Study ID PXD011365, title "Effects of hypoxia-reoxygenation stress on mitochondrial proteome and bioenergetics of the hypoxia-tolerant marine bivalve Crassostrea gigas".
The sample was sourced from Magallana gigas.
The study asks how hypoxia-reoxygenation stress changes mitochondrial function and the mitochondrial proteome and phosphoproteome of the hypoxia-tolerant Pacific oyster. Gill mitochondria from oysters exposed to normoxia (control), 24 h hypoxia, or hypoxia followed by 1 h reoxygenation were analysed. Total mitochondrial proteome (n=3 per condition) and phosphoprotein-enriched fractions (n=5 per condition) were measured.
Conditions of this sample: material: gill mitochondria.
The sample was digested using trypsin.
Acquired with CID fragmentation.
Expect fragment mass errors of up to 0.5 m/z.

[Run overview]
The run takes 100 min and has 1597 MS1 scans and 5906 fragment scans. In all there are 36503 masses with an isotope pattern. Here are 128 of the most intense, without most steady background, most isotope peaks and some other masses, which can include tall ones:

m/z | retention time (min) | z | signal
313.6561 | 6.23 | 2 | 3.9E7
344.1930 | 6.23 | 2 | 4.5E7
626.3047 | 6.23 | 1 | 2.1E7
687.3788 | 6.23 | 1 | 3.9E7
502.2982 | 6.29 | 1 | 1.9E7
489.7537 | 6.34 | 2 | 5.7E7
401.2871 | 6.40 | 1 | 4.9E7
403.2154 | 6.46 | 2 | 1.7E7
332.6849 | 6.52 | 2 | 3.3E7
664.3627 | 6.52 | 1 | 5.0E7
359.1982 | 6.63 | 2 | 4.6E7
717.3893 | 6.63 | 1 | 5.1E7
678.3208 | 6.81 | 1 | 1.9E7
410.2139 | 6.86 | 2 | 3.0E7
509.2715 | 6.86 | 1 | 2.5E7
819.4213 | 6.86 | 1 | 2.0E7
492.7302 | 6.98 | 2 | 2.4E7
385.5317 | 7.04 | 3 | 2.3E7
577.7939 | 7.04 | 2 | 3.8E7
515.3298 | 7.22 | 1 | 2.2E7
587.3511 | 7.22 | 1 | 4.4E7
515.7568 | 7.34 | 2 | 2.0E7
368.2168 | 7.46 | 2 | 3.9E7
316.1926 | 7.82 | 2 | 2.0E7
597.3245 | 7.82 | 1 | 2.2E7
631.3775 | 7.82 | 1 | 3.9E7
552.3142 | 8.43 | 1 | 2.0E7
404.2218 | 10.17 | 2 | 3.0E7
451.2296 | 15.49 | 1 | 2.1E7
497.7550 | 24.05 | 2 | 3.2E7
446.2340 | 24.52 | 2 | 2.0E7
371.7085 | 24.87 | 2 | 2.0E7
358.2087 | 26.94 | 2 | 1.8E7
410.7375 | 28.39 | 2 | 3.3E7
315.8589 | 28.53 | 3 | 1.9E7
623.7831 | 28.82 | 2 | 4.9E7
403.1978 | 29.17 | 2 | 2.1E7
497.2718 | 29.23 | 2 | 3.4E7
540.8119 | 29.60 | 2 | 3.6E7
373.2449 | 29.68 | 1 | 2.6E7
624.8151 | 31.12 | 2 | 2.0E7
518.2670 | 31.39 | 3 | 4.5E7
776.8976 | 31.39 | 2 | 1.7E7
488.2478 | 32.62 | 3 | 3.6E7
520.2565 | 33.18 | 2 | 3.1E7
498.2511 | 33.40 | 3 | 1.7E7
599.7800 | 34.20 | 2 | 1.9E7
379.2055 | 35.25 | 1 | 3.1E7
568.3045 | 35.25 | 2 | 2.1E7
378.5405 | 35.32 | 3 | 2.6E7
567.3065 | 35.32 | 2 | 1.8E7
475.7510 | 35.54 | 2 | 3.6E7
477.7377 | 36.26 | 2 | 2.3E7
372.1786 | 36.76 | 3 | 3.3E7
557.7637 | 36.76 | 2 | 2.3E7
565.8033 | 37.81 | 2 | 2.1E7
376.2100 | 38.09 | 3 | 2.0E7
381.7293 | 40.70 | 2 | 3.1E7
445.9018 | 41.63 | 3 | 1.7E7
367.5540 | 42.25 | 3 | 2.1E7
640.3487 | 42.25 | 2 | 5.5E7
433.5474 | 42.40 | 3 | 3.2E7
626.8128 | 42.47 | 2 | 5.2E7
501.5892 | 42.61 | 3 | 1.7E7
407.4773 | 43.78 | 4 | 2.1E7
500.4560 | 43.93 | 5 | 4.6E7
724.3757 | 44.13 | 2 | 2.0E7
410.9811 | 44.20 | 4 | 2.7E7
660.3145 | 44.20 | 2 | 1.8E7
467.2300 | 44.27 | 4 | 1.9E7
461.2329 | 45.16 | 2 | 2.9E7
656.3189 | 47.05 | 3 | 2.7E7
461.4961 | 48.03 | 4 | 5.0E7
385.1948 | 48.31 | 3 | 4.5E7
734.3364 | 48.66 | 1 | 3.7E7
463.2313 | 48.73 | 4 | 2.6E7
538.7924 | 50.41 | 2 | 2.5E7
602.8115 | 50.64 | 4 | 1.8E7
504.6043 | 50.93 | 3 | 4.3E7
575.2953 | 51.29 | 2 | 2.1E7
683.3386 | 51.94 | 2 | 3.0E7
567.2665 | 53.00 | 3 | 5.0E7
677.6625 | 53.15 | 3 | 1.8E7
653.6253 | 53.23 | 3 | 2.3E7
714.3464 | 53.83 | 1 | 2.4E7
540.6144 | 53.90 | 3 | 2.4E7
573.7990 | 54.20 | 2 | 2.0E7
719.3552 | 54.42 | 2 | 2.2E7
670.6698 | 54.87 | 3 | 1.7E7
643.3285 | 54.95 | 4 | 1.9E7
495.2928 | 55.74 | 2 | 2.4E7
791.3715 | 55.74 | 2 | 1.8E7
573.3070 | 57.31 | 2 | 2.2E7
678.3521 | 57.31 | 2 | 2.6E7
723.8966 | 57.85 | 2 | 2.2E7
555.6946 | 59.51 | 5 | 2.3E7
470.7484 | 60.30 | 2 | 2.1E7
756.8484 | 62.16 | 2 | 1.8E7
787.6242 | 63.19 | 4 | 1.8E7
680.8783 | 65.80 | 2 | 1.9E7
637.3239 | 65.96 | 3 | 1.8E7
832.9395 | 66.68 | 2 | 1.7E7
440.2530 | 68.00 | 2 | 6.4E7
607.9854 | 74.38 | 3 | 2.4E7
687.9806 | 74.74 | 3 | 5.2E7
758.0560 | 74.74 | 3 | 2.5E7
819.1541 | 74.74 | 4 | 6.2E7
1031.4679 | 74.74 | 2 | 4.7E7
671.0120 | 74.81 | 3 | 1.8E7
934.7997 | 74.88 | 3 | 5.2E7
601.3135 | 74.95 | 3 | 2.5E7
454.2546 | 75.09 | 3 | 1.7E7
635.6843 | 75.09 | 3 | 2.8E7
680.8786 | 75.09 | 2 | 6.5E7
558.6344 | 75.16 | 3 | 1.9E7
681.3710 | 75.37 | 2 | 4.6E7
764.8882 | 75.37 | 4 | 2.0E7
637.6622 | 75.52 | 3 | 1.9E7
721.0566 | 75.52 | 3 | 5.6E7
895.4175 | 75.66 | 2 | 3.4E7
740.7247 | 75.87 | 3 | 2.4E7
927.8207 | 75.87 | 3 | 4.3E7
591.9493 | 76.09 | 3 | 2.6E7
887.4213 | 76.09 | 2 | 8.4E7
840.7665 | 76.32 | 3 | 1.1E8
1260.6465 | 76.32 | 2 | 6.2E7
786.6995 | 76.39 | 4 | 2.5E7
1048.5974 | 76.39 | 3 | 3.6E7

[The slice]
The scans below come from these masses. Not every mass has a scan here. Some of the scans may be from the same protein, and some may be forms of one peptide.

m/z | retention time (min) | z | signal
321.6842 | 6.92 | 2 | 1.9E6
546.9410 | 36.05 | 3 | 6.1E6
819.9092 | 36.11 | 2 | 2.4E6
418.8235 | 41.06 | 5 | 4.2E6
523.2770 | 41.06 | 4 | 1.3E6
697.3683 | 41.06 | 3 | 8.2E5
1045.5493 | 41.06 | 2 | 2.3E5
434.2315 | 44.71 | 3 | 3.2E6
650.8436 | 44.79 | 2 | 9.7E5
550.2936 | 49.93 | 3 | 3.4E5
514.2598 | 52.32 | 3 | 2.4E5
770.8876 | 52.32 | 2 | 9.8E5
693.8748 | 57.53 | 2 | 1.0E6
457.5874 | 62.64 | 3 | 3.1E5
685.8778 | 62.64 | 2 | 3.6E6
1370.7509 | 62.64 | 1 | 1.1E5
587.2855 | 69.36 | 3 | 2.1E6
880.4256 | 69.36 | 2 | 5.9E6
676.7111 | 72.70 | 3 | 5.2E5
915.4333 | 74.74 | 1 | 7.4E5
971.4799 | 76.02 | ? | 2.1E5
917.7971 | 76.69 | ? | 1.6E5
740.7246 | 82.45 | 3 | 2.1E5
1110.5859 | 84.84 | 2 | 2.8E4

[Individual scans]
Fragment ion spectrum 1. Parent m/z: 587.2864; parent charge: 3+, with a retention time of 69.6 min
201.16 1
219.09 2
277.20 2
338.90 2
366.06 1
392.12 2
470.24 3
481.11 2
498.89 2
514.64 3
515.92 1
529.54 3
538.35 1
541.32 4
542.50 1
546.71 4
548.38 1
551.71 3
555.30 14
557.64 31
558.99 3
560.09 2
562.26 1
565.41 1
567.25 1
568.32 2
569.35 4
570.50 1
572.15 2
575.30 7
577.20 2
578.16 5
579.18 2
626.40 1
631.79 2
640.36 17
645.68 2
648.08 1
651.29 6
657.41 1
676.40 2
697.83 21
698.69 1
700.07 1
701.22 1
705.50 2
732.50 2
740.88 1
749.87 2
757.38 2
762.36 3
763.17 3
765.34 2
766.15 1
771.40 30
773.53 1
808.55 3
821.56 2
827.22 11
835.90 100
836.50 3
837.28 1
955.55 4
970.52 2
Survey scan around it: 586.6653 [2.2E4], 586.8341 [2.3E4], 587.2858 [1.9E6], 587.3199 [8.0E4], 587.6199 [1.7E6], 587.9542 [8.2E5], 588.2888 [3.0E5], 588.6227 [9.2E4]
Marked peaks:
| m/z | ion |
|---|---|
| 481.11 | y4 |
| 651.29 | y6 |
| 749.87 | y15++ |
| 470.24 | b9++ |
| 555.30 | b11++ |
| 640.36 | b13++ |
| 697.83 | b14++ |
| 771.40 | b15++ |
| 835.90 | b16++ |
| 762.36 | b15-H2O++ |
| 827.22 | b16-H2O++ |
Possible identities:
- NFNAGGHQLGLGLDFEA (prob. 0.99)

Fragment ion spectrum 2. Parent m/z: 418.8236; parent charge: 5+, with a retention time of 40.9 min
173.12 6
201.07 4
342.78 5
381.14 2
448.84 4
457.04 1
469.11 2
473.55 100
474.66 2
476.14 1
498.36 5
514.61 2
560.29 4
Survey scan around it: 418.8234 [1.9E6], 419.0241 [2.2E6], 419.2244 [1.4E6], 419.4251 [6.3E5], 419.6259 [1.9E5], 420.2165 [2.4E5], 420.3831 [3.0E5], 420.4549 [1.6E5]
Marked peaks:
| m/z | ion |
|---|---|
| 342.78 | y10+++ |
| 560.29 | y16+++ |
| 201.07 | b2 |
| 173.12 | a2 |
Possible identities:
- TVVIHADVDDLGKGGHELSK (prob. 0.90)

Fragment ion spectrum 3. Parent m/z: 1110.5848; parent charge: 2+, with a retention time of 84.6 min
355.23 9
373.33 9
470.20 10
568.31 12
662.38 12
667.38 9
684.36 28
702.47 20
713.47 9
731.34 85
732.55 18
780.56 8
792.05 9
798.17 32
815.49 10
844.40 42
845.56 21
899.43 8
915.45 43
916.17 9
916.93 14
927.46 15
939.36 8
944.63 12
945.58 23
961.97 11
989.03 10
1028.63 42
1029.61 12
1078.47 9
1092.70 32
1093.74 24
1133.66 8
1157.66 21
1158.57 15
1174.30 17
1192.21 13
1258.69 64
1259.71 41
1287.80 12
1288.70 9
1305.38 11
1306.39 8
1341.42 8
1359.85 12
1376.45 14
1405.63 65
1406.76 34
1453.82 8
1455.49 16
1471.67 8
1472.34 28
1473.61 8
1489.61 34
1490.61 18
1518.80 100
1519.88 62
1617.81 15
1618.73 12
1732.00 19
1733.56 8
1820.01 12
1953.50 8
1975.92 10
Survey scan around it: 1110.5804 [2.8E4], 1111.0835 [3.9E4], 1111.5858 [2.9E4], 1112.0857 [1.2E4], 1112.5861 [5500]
Marked peaks:
| m/z | ion |
|---|---|
| 731.34 | y6 |
| 844.40 | y7 |
| 915.45 | y8 |
| 1028.63 | y9 |
| 1157.66 | y10 |
| 1258.69 | y11 |
| 1405.63 | y12 |
| 1518.80 | y13 |
| 1617.81 | y14 |
| 1732.00 | y15 |
| 702.47 | b6 |
| 815.49 | b7 |
| 1305.38 | b11 |
| 1376.45 | b12 |
| 1489.61 | b13 |
| 1733.56 | b15 |
| 470.20 | y4-NH3 |
| 713.47 | y6-H2O |
| 684.36 | b6-H2O |
| 798.17 | b7-NH3 |
| 944.63 | b8-H2O |
| 945.58 | b8-NH3 |
| 1471.67 | b13-H2O |
| 845.56 | y7 M+1 |
| 1029.61 | y9 M+1 |
| 1158.57 | y10 M+1 |
| 1259.71 | y11 M+1 |
| 1306.39 | b11 M+1 |
| 1406.76 | y12 M+1 |
| 1490.61 | b13 M+1 |
| 1519.88 | y13 M+1 |
Possible identities:
- WNTSNVLFTEIAIEDQLVK (prob. 0.99)

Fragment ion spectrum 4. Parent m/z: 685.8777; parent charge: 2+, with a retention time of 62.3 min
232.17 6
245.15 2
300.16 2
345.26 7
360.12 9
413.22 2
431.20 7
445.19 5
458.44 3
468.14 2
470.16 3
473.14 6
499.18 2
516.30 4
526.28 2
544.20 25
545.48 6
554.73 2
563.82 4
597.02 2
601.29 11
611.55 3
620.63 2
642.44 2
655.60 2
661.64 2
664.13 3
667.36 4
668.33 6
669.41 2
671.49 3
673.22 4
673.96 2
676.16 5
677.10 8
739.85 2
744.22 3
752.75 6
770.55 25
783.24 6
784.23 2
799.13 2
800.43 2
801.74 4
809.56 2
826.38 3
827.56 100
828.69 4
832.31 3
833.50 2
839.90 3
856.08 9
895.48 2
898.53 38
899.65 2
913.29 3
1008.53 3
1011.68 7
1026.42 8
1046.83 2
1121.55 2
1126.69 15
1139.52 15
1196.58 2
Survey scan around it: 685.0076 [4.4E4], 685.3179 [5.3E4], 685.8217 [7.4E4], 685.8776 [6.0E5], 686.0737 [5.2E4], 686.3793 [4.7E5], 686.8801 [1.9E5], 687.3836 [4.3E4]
Marked peaks:
| m/z | ion |
|---|---|
| 232.17 | y2 |
| 345.26 | y3 |
| 458.44 | y4 |
| 545.48 | y5 |
| 770.55 | y7 |
| 827.56 | y8 |
| 898.53 | y9 |
| 1011.68 | y10 |
| 1126.69 | y11 |
| 563.82 | y11++ |
| 245.15 | b2 |
| 360.12 | b3 |
| 473.14 | b4 |
| 544.20 | b5 |
| 601.29 | b6 |
| 826.38 | b8 |
| 913.29 | b9 |
| 1026.42 | b10 |
| 1139.52 | b11 |
| 526.28 | b5-H2O |
| 895.48 | b9-H2O |
| 1008.53 | b10-H2O |
| 1121.55 | b11-H2O |
| 445.19 | a4 |
| 516.30 | a5 |
| 677.10 | p-H2O++ |
| 828.69 | y8 M+1 |
| 899.65 | y9 M+1 |
Possible identities:
- MIDLAGPQSIIGR (prob. 0.99)

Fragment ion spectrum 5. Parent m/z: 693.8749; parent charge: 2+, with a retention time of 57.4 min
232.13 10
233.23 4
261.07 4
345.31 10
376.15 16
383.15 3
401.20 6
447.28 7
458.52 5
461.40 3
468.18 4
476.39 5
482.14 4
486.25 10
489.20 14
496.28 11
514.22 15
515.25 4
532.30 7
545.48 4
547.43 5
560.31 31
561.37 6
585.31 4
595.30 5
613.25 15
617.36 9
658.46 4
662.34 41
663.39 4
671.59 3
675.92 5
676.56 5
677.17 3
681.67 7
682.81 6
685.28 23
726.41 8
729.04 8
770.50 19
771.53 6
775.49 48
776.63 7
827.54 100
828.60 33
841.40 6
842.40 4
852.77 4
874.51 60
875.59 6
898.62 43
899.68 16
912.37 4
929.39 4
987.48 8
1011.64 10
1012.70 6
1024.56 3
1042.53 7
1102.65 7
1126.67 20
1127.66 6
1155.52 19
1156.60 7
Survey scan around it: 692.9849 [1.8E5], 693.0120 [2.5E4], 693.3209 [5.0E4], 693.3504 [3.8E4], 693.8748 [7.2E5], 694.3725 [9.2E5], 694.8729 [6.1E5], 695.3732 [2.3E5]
Compared with scan 4, the neutral mass is about 15.99 Da heavier. The peaks in common include scan 4's y2, y3, y5, y7, y8, y9, y10 and y11. Shifted by that mass: that scan's b2 to 261.07, b3 to 376.15, b4 to 489.20, b5 to 560.31, b6 to 617.36.
Marked peaks:
| m/z | ion |
|---|---|
| 232.13 | y2 |
| 345.31 | y3 |
| 545.48 | y5 |
| 770.50 | y7 |
| 827.54 | y8 |
| 898.62 | y9 |
| 1011.64 | y10 |
| 1126.67 | y11 |
| 261.07 | b2 |
| 376.15 | b3 |
| 489.20 | b4 |
| 560.31 | b5 |
| 617.36 | b6 |
| 929.39 | b9 |
| 1042.53 | b10 |
| 1155.52 | b11 |
| 912.37 | b9-NH3 |
| 1024.56 | b10-H2O |
| 532.30 | a5 |
| 561.37 | b5 M+1 |
| 771.53 | y7 M+1 |
| 828.60 | y8 M+1 |
| 899.68 | y9 M+1 |
| 1012.70 | y10 M+1 |
| 1156.60 | b11 M+1 |
Possible identities:
- M(ox)IDLAGPQSIIGR (prob. 0.99)

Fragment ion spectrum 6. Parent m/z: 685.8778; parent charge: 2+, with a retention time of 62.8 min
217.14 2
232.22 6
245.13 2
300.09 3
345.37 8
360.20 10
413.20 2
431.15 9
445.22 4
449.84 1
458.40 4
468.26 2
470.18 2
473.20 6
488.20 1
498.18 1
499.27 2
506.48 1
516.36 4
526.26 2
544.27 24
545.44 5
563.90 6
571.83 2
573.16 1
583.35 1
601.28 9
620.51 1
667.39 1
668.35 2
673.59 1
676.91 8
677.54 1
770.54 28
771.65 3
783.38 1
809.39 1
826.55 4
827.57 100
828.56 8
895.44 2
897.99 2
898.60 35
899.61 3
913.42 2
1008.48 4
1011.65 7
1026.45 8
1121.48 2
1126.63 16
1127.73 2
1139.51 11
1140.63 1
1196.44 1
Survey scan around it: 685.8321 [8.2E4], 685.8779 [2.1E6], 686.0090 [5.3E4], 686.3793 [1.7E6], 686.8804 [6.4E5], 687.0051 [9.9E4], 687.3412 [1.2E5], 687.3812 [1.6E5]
Same precursor as scan 4. The peaks in common include that scan's y4, y5, y7, y8, y9, y10, y11 and y11++.
Marked peaks:
| m/z | ion |
|---|---|
| 232.22 | y2 |
| 345.37 | y3 |
| 458.40 | y4 |
| 545.44 | y5 |
| 770.54 | y7 |
| 827.57 | y8 |
| 898.60 | y9 |
| 1011.65 | y10 |
| 1126.63 | y11 |
| 563.90 | y11++ |
| 245.13 | b2 |
| 360.20 | b3 |
| 473.20 | b4 |
| 544.27 | b5 |
| 601.28 | b6 |
| 826.55 | b8 |
| 1026.45 | b10 |
| 1139.51 | b11 |
| 526.26 | b5-H2O |
| 583.35 | b6-H2O |
| 1008.48 | b10-H2O |
| 217.14 | a2 |
| 445.22 | a4 |
| 516.36 | a5 |
| 676.91 | p-H2O++ |
| 771.65 | y7 M+1 |
| 828.56 | y8 M+1 |
| 899.61 | y9 M+1 |
| 1127.73 | y11 M+1 |
| 1140.63 | b11 M+1 |
Possible identities:
- MIDLAGPQSIIGR (prob. 0.99)

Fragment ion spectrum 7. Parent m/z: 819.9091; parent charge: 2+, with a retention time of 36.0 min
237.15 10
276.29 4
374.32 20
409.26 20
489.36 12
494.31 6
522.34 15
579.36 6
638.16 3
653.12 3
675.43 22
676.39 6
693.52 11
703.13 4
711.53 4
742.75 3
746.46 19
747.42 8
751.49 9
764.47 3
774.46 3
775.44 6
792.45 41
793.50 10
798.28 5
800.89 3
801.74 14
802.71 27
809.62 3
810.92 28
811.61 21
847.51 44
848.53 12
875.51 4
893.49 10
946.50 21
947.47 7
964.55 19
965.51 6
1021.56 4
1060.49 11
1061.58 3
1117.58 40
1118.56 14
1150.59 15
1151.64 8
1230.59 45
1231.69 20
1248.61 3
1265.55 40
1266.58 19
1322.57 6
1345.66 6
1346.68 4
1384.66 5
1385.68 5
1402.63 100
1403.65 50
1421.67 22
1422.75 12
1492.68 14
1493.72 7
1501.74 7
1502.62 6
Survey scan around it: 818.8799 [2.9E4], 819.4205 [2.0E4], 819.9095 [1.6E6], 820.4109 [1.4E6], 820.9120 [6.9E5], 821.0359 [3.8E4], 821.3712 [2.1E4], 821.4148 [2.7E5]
Marked peaks:
| m/z | ion |
|---|---|
| 374.32 | y4 |
| 489.36 | y5 |
| 746.46 | y8 |
| 847.51 | y9 |
| 946.50 | y10 |
| 1060.49 | y11 |
| 1117.58 | y12 |
| 1230.59 | y13 |
| 1345.66 | y14 |
| 1402.63 | y15 |
| 1501.74 | y16 |
| 751.49 | y16++ |
| 237.15 | b2 |
| 409.26 | b4 |
| 522.34 | b5 |
| 579.36 | b6 |
| 792.45 | b8 |
| 893.49 | b9 |
| 964.55 | b10 |
| 1021.56 | b11 |
| 1150.59 | b12 |
| 1265.55 | b13 |
| 1322.57 | b14 |
| 1421.67 | b15 |
| 1492.68 | b16 |
| 1384.66 | y15-H2O |
| 276.29 | b3-H2O |
| 774.46 | b8-H2O |
| 775.44 | b8-NH3 |
| 875.51 | b9-H2O |
| 1248.61 | b13-NH3 |
| 494.31 | a5 |
| 764.47 | a8 |
| 675.43 | y7 or b7-H2O |
| 810.92 | p-H2O++ |
| 747.42 | y8 M+1 |
| 793.50 | b8 M+1 |
| 848.53 | y9 M+1 |
| 965.51 | b10 M+1 |
| 1061.58 | y11 M+1 |
| 1118.56 | y12 M+1 |
| 1151.64 | b12 M+1 |
| 1231.69 | y13 M+1 |
| 1266.58 | b13 M+1 |
| 1346.68 | y14 M+1 |
| 1403.65 | y15 M+1 |
| 1422.75 | b15 M+1 |
| 1493.72 | b16 M+1 |
| 1502.62 | y16 M+1 |
Possible identities:
- HVGDLGNVTAGEDGVAK (prob. 0.99)

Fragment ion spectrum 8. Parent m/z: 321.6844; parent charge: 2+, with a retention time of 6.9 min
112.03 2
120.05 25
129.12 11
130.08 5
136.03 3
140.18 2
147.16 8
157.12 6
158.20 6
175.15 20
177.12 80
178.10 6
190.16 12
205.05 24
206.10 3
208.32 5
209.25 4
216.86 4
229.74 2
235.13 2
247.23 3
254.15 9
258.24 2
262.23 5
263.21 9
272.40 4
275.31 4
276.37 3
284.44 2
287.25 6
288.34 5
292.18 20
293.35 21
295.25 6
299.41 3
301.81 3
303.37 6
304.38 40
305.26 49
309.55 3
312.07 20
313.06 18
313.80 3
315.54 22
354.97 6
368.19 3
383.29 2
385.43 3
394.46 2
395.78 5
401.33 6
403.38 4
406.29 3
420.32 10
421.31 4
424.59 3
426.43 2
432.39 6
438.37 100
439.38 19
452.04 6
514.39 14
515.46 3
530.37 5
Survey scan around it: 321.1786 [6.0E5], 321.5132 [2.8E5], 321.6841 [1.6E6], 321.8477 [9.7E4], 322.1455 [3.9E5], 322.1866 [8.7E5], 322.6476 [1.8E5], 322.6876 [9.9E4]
Marked peaks: none
Possible identities: unknown

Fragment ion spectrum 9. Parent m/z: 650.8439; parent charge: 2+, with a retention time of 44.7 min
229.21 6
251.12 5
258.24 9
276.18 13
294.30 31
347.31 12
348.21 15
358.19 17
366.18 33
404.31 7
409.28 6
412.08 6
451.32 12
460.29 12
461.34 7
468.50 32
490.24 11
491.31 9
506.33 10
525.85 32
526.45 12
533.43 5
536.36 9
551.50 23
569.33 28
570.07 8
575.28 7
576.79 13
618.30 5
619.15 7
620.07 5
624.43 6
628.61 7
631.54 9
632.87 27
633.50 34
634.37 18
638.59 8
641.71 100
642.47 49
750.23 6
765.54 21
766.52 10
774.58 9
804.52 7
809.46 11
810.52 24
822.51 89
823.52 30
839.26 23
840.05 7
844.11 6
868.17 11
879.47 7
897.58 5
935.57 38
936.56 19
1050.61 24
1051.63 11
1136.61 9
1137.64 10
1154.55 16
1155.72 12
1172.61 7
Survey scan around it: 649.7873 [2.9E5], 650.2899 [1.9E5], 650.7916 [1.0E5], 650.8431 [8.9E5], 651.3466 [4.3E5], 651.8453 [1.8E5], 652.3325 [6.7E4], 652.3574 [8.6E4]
Marked peaks:
| m/z | ion |
|---|---|
| 276.18 | y2 |
| 404.31 | y3 |
| 551.50 | y4 |
| 765.54 | y6 |
| 822.51 | y7 |
| 935.57 | y8 |
| 468.50 | y8++ |
| 1050.61 | y9 |
| 525.85 | y9++ |
| 1137.64 | y10 |
| 251.12 | b2 |
| 366.18 | b3 |
| 536.36 | b5 |
| 897.58 | b8 |
| 1154.55 | b10 |
| 258.24 | y2-H2O |
| 533.43 | y4-H2O |
| 804.52 | y7-H2O |
| 348.21 | b3-H2O |
| 879.47 | b8-H2O |
| 1136.61 | b10-H2O |
| 451.32 | a4 |
| 641.71 | p-H2O++ |
| 766.52 | y6 M+1 |
| 823.52 | y7 M+1 |
| 936.56 | y8 M+1 |
| 1051.63 | y9 M+1 |
| 1155.72 | b10 M+1 |
Possible identities:
- YSDLGLTFKEK (prob. 0.99)

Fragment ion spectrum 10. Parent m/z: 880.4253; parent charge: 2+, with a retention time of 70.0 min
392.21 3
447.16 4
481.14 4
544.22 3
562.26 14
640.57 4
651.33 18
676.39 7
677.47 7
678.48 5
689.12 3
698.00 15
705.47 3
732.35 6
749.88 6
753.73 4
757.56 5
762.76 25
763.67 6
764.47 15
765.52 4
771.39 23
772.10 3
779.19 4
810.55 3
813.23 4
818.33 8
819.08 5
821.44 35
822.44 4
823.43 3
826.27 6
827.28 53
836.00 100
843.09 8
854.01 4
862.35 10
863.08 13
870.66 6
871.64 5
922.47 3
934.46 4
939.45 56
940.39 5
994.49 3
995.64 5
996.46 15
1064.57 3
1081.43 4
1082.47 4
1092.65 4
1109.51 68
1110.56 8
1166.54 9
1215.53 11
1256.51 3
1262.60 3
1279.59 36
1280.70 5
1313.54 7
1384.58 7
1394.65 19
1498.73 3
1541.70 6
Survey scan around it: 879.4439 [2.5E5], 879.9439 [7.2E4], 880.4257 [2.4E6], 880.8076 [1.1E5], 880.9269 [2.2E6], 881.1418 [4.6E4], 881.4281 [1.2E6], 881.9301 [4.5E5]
The same neutral mass as scan 1, at another charge and at about the same time. Shared peaks include scan 1's b15++, b16++, y4, y6 and y15++.
Marked peaks:
| m/z | ion |
|---|---|
| 481.14 | y4 |
| 651.33 | y6 |
| 764.47 | y7 |
| 821.44 | y8 |
| 934.46 | y9 |
| 1256.51 | y12 |
| 1313.54 | y13 |
| 1384.58 | y14 |
| 1498.73 | y15 |
| 749.88 | y15++ |
| 447.16 | b4 |
| 826.27 | b8 |
| 939.45 | b9 |
| 996.46 | b10 |
| 1109.51 | b11 |
| 1166.54 | b12 |
| 1279.59 | b13 |
| 1394.65 | b14 |
| 1541.70 | b15 |
| 771.39 | b15++ |
| 836.00 | b16++ |
| 544.22 | b6-NH3 |
| 922.47 | b9-NH3 |
| 1262.60 | b13-NH3 |
| 698.00 | b14++ or b7 |
| 765.52 | y7 M+1 |
| 822.44 | y8 M+1 |
| 940.39 | b9 M+1 |
| 1110.56 | b11 M+1 |
| 1280.70 | b13 M+1 |
Possible identities:
- NFNAGGHQLGLGLDFEA (prob. 0.99)

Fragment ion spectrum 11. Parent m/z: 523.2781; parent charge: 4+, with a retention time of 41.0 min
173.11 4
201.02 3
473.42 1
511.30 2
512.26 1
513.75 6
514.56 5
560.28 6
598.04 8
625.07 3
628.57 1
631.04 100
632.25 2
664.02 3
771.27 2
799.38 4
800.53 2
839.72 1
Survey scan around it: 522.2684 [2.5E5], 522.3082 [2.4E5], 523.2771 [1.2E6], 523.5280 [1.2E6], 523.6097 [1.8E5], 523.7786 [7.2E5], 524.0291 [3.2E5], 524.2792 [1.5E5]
Marked peaks:
| m/z | ion |
|---|---|
| 513.75 | y10++ |
| 560.28 | y16+++ |
| 598.04 | y17+++ |
| 631.04 | y18+++ |
| 664.02 | y19+++ |
| 201.02 | b2 |
| 173.11 | a2 |
Possible identities:
- TVVIHADVDDLGKGGHELSK (prob. 0.90)

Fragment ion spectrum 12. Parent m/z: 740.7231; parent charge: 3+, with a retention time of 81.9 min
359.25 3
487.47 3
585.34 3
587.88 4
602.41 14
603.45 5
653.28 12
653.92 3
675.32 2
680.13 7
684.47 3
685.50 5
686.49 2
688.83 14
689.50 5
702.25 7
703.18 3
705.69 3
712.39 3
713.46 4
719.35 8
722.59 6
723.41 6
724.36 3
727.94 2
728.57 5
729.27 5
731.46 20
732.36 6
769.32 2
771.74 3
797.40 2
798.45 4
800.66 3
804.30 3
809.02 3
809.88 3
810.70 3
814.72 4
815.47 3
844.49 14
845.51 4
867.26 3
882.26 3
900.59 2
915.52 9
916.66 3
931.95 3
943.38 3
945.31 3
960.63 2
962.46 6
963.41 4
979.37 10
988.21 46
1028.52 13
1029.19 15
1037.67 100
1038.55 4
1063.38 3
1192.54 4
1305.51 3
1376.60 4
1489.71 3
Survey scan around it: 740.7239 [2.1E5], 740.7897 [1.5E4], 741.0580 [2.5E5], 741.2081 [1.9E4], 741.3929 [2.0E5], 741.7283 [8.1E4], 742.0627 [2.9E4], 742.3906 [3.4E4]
Same neutral mass as scan 3, in a different charge state, but 3 min earlier. The peaks in common include scan 3's b7, b11, b12, b13, y6, y7, y8 and y9.
Marked peaks:
| m/z | ion |
|---|---|
| 359.25 | y3 |
| 487.47 | y4 |
| 602.41 | y5 |
| 731.46 | y6 |
| 844.49 | y7 |
| 915.52 | y8 |
| 1028.52 | y9 |
| 960.63 | y17++ |
| 702.25 | b6 |
| 815.47 | b7 |
| 962.46 | b8 |
| 1063.38 | b9 |
| 1192.54 | b10 |
| 1305.51 | b11 |
| 653.28 | b11++ |
| 1376.60 | b12 |
| 688.83 | b12++ |
| 1489.71 | b13 |
| 988.21 | b17++ |
| 1037.67 | b18++ |
| 713.46 | y6-H2O |
| 797.40 | b7-H2O |
| 798.45 | b7-NH3 |
| 703.18 | b6 M+1 |
| 732.36 | y6 M+1 |
| 845.51 | y7 M+1 |
| 916.66 | y8 M+1 |
| 963.41 | b8 M+1 |
Possible identities:
- WNTSNVLFTEIAIEDQLVK (prob. 0.99)

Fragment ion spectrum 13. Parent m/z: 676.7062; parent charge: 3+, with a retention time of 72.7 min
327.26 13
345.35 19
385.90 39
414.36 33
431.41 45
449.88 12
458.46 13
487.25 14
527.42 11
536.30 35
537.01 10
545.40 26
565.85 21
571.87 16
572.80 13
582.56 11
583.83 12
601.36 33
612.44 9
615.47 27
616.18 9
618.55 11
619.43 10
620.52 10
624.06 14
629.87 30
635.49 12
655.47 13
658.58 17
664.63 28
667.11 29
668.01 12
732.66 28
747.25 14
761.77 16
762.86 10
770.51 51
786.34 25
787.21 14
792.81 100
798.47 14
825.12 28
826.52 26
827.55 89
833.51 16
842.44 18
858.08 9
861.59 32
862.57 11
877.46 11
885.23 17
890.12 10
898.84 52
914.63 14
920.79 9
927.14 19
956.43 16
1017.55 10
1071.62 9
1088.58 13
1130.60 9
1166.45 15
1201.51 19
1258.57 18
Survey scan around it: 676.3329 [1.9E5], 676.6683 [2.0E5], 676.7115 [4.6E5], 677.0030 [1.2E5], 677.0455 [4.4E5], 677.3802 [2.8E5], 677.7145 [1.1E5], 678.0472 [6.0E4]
Compared with scan 6, the neutral mass is about 657.36 Da heavier. Shared peaks include that scan's y3, y4, y5, y7 and y8. Shifted by that mass: that scan's b3 to 1017.55 (b9 here), b4 to 1130.60 (b10 here), b5 to 1201.51 (b11 here), b6 to 1258.57 (b12 here).
Marked peaks:
| m/z | ion |
|---|---|
| 345.35 | y3 |
| 458.46 | y4 |
| 545.40 | y5 |
| 770.51 | y7 |
| 385.90 | y7++ |
| 827.55 | y8 |
| 414.36 | y8++ |
| 449.88 | y9++ |
| 620.52 | y12++ |
| 858.08 | y16++ |
| 914.63 | y17++ |
| 658.58 | b6 |
| 1017.55 | b9 |
| 1130.60 | b10 |
| 565.85 | b10++ |
| 1201.51 | b11 |
| 601.36 | b11++ |
| 1258.57 | b12 |
| 629.87 | b12++ |
| 786.34 | b15++ |
| 842.44 | b16++ |
| 327.26 | y3-H2O |
| 527.42 | y5-H2O |
| 655.47 | y6-H2O |
| 898.84 | b17++ or y9 |
Possible identities:
- ISITDKMIDLAGPQSIIGR (prob. 0.90)

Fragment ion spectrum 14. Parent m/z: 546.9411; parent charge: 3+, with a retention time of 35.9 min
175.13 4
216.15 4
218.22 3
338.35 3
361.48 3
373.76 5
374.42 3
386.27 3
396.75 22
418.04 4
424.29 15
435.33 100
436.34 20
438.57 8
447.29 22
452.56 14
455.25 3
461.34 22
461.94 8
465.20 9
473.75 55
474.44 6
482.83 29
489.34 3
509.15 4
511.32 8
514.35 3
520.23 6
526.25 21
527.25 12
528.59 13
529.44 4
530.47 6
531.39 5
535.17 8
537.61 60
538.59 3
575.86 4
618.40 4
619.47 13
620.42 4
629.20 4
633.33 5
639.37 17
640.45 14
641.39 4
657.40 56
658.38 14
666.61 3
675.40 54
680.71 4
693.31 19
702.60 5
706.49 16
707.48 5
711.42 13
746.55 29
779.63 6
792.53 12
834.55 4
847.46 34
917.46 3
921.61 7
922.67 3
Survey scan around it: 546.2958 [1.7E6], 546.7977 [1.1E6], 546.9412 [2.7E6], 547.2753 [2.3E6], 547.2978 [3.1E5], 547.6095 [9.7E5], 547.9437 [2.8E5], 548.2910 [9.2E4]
The same neutral mass as scan 7, in a different charge state and at about the same time. Recurring here: that scan's b8, y5, y8 and y9.
Marked peaks:
| m/z | ion |
|---|---|
| 218.22 | y2 |
| 489.34 | y5 |
| 618.40 | y6 |
| 675.40 | y7 |
| 746.55 | y8 |
| 373.76 | y8++ |
| 847.46 | y9 |
| 424.29 | y9++ |
| 473.75 | y10++ |
| 693.31 | b7 |
| 792.53 | b8 |
| 396.75 | b8++ |
| 447.29 | b9++ |
| 482.83 | b10++ |
| 511.32 | b11++ |
| 575.86 | b12++ |
| 633.33 | b13++ |
| 711.42 | b15++ |
| 657.40 | y7-H2O |
| 658.38 | y7-H2O M+1 |
Possible identities:
- HVGDLGNVTAGEDGVAK (prob. 0.99)

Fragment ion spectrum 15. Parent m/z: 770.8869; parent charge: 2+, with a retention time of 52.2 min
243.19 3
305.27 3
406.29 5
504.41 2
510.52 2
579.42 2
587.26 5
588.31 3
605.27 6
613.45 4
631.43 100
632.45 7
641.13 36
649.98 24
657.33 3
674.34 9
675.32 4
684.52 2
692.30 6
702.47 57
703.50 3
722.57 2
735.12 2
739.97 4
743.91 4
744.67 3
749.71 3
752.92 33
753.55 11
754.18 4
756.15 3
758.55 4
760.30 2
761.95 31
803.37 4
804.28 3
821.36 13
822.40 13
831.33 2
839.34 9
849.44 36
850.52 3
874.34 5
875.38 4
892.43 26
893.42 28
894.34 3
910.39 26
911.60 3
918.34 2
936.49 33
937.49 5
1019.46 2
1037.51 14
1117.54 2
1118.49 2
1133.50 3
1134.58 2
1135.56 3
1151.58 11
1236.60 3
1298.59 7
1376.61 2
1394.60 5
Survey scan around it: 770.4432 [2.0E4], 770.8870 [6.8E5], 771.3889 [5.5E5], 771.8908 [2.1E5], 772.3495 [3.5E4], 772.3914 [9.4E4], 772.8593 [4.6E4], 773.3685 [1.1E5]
Marked peaks:
| m/z | ion |
|---|---|
| 305.27 | y3 |
| 406.29 | y4 |
| 631.43 | y6 |
| 702.47 | y7 |
| 849.44 | y8 |
| 936.49 | y9 |
| 1037.51 | y10 |
| 1151.58 | y11 |
| 1298.59 | y12 |
| 649.98 | y12++ |
| 243.19 | b2 |
| 605.27 | b5 |
| 692.30 | b6 |
| 839.34 | b7 |
| 910.39 | b8 |
| 1135.56 | b10 |
| 1236.60 | b11 |
| 1394.60 | b13 |
| 831.33 | y8-H2O |
| 1019.46 | y10-H2O |
| 1133.50 | y11-H2O |
| 587.26 | b5-H2O |
| 674.34 | b6-H2O |
| 821.36 | b7-H2O |
| 822.40 | b7-NH3 |
| 892.43 | b8-H2O |
| 893.42 | b8-NH3 |
| 1117.54 | b10-H2O |
| 1376.61 | b13-H2O |
| 761.95 | p-H2O++ |
| 632.45 | y6 M+1 |
| 703.50 | y7 M+1 |
| 850.52 | y8 M+1 |
| 894.34 | b8-NH3 M+1 |
| 937.49 | y9 M+1 |
Possible identities:
- LEFNTSFAPQTGTK (prob. 0.99)

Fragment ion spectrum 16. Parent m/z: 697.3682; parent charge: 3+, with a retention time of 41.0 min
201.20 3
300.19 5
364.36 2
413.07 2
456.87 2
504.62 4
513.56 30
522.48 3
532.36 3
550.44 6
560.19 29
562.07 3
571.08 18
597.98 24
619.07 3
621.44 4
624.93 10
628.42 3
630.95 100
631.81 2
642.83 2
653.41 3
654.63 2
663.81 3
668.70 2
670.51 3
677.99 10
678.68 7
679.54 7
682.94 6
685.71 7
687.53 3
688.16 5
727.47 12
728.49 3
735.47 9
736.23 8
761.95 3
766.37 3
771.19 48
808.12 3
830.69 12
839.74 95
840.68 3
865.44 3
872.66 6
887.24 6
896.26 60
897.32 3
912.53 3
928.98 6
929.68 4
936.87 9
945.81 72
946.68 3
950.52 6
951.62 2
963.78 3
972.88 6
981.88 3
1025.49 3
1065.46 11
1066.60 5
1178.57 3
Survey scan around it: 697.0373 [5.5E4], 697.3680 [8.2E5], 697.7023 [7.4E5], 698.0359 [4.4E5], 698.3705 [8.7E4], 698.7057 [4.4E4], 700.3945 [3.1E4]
Same neutral mass as scan 11, at another charge and at about the same time. Shared peaks include scan 11's b2, y10++, y16+++, y17+++ and y18+++.
Marked peaks:
| m/z | ion |
|---|---|
| 670.51 | y6 |
| 727.47 | y7 |
| 912.53 | y9 |
| 1025.49 | y10 |
| 513.56 | y10++ |
| 571.08 | y11++ |
| 628.42 | y12++ |
| 677.99 | y13++ |
| 735.47 | y14++ |
| 771.19 | y15++ |
| 839.74 | y16++ |
| 560.19 | y16+++ |
| 896.26 | y17++ |
| 597.98 | y17+++ |
| 945.81 | y18++ |
| 630.95 | y18+++ |
| 201.20 | b2 |
| 300.19 | b3 |
| 550.44 | b5 |
| 621.44 | b6 |
| 950.52 | b9 |
| 1065.46 | b10 |
| 1178.57 | b11 |
| 808.12 | b16++ |
| 872.66 | b17++ |
| 928.98 | b18++ |
| 830.69 | y16-H2O++ |
| 624.93 | y18-H2O+++ |
| 532.36 | b5-H2O |
| 936.87 | y18-H2O++ or y18-NH3++ |
| 728.49 | y7 M+1 |
| 951.62 | b9 M+1 |
| 1066.60 | b10 M+1 |
Possible identities:
- TVVIHADVDDLGKGGHELSK (prob. 0.99)

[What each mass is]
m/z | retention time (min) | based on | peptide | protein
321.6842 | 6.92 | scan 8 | unlabelled | -
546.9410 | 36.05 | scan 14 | HVGDLGNVTAGEDGVAK | Superoxide dismutase [Cu-Zn] (K1QDI4)
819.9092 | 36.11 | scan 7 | HVGDLGNVTAGEDGVAK | Superoxide dismutase [Cu-Zn] (K1QDI4)
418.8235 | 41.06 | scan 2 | TVVIHADVDDLGKGGHELSK | Superoxide dismutase [Cu-Zn] (K1QDI4)
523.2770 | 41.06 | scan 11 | TVVIHADVDDLGKGGHELSK | Superoxide dismutase [Cu-Zn] (K1QDI4)
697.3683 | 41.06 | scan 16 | TVVIHADVDDLGKGGHELSK | Superoxide dismutase [Cu-Zn] (K1QDI4)
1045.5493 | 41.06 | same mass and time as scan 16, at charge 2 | TVVIHADVDDLGKGGHELSK | Superoxide dismutase [Cu-Zn] (K1QDI4)
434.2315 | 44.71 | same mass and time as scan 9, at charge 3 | YSDLGLTFKEK | Voltage-dependent anion-selective channel protein 2 (K1QXY2)
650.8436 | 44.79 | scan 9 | YSDLGLTFKEK | Voltage-dependent anion-selective channel protein 2 (K1QXY2)
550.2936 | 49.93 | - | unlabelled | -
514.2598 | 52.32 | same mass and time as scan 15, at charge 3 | LEFNTSFAPQTGTK | Voltage-dependent anion-selective channel protein 2 (K1QXY2)
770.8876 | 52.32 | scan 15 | LEFNTSFAPQTGTK | Voltage-dependent anion-selective channel protein 2 (K1QXY2)
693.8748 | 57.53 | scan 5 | M(ox)IDLAGPQSIIGR | Superoxide dismutase [Cu-Zn] (K1QDI4)
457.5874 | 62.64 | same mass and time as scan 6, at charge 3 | MIDLAGPQSIIGR | Superoxide dismutase [Cu-Zn] (K1QDI4)
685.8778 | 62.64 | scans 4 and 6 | MIDLAGPQSIIGR | Superoxide dismutase [Cu-Zn] (K1QDI4)
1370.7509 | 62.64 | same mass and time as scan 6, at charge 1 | MIDLAGPQSIIGR | Superoxide dismutase [Cu-Zn] (K1QDI4)
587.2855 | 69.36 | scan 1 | NFNAGGHQLGLGLDFEA | Voltage-dependent anion-selective channel protein 2 (K1QXY2)
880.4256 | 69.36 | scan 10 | NFNAGGHQLGLGLDFEA | Voltage-dependent anion-selective channel protein 2 (K1QXY2)
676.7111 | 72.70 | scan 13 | ISITDKMIDLAGPQSIIGR | Superoxide dismutase [Cu-Zn] (K1QDI4)
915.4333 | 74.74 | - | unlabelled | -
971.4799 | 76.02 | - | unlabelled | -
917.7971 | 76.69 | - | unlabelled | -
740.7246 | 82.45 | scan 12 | WNTSNVLFTEIAIEDQLVK | Voltage-dependent anion-selective channel protein 2 (K1QXY2)
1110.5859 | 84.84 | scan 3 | WNTSNVLFTEIAIEDQLVK | Voltage-dependent anion-selective channel protein 2 (K1QXY2)

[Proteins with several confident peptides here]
- Scans 1, 3, 9, 10, 12 and 15: 4 peptides of Voltage-dependent anion-selective channel protein 2 (CGI_10008722, K1QXY2, Magallana gigas). These scans cover residues 98-127, 131-144 and 300-316 of its 316 residues.
- Scans 2, 4, 5, 6, 7, 11, 13, 14 and 16: 4 peptides of Superoxide dismutase [Cu-Zn] (CGI_10017958, K1QDI4, Magallana gigas). These scans cover residues 83-138 of its 156 residues.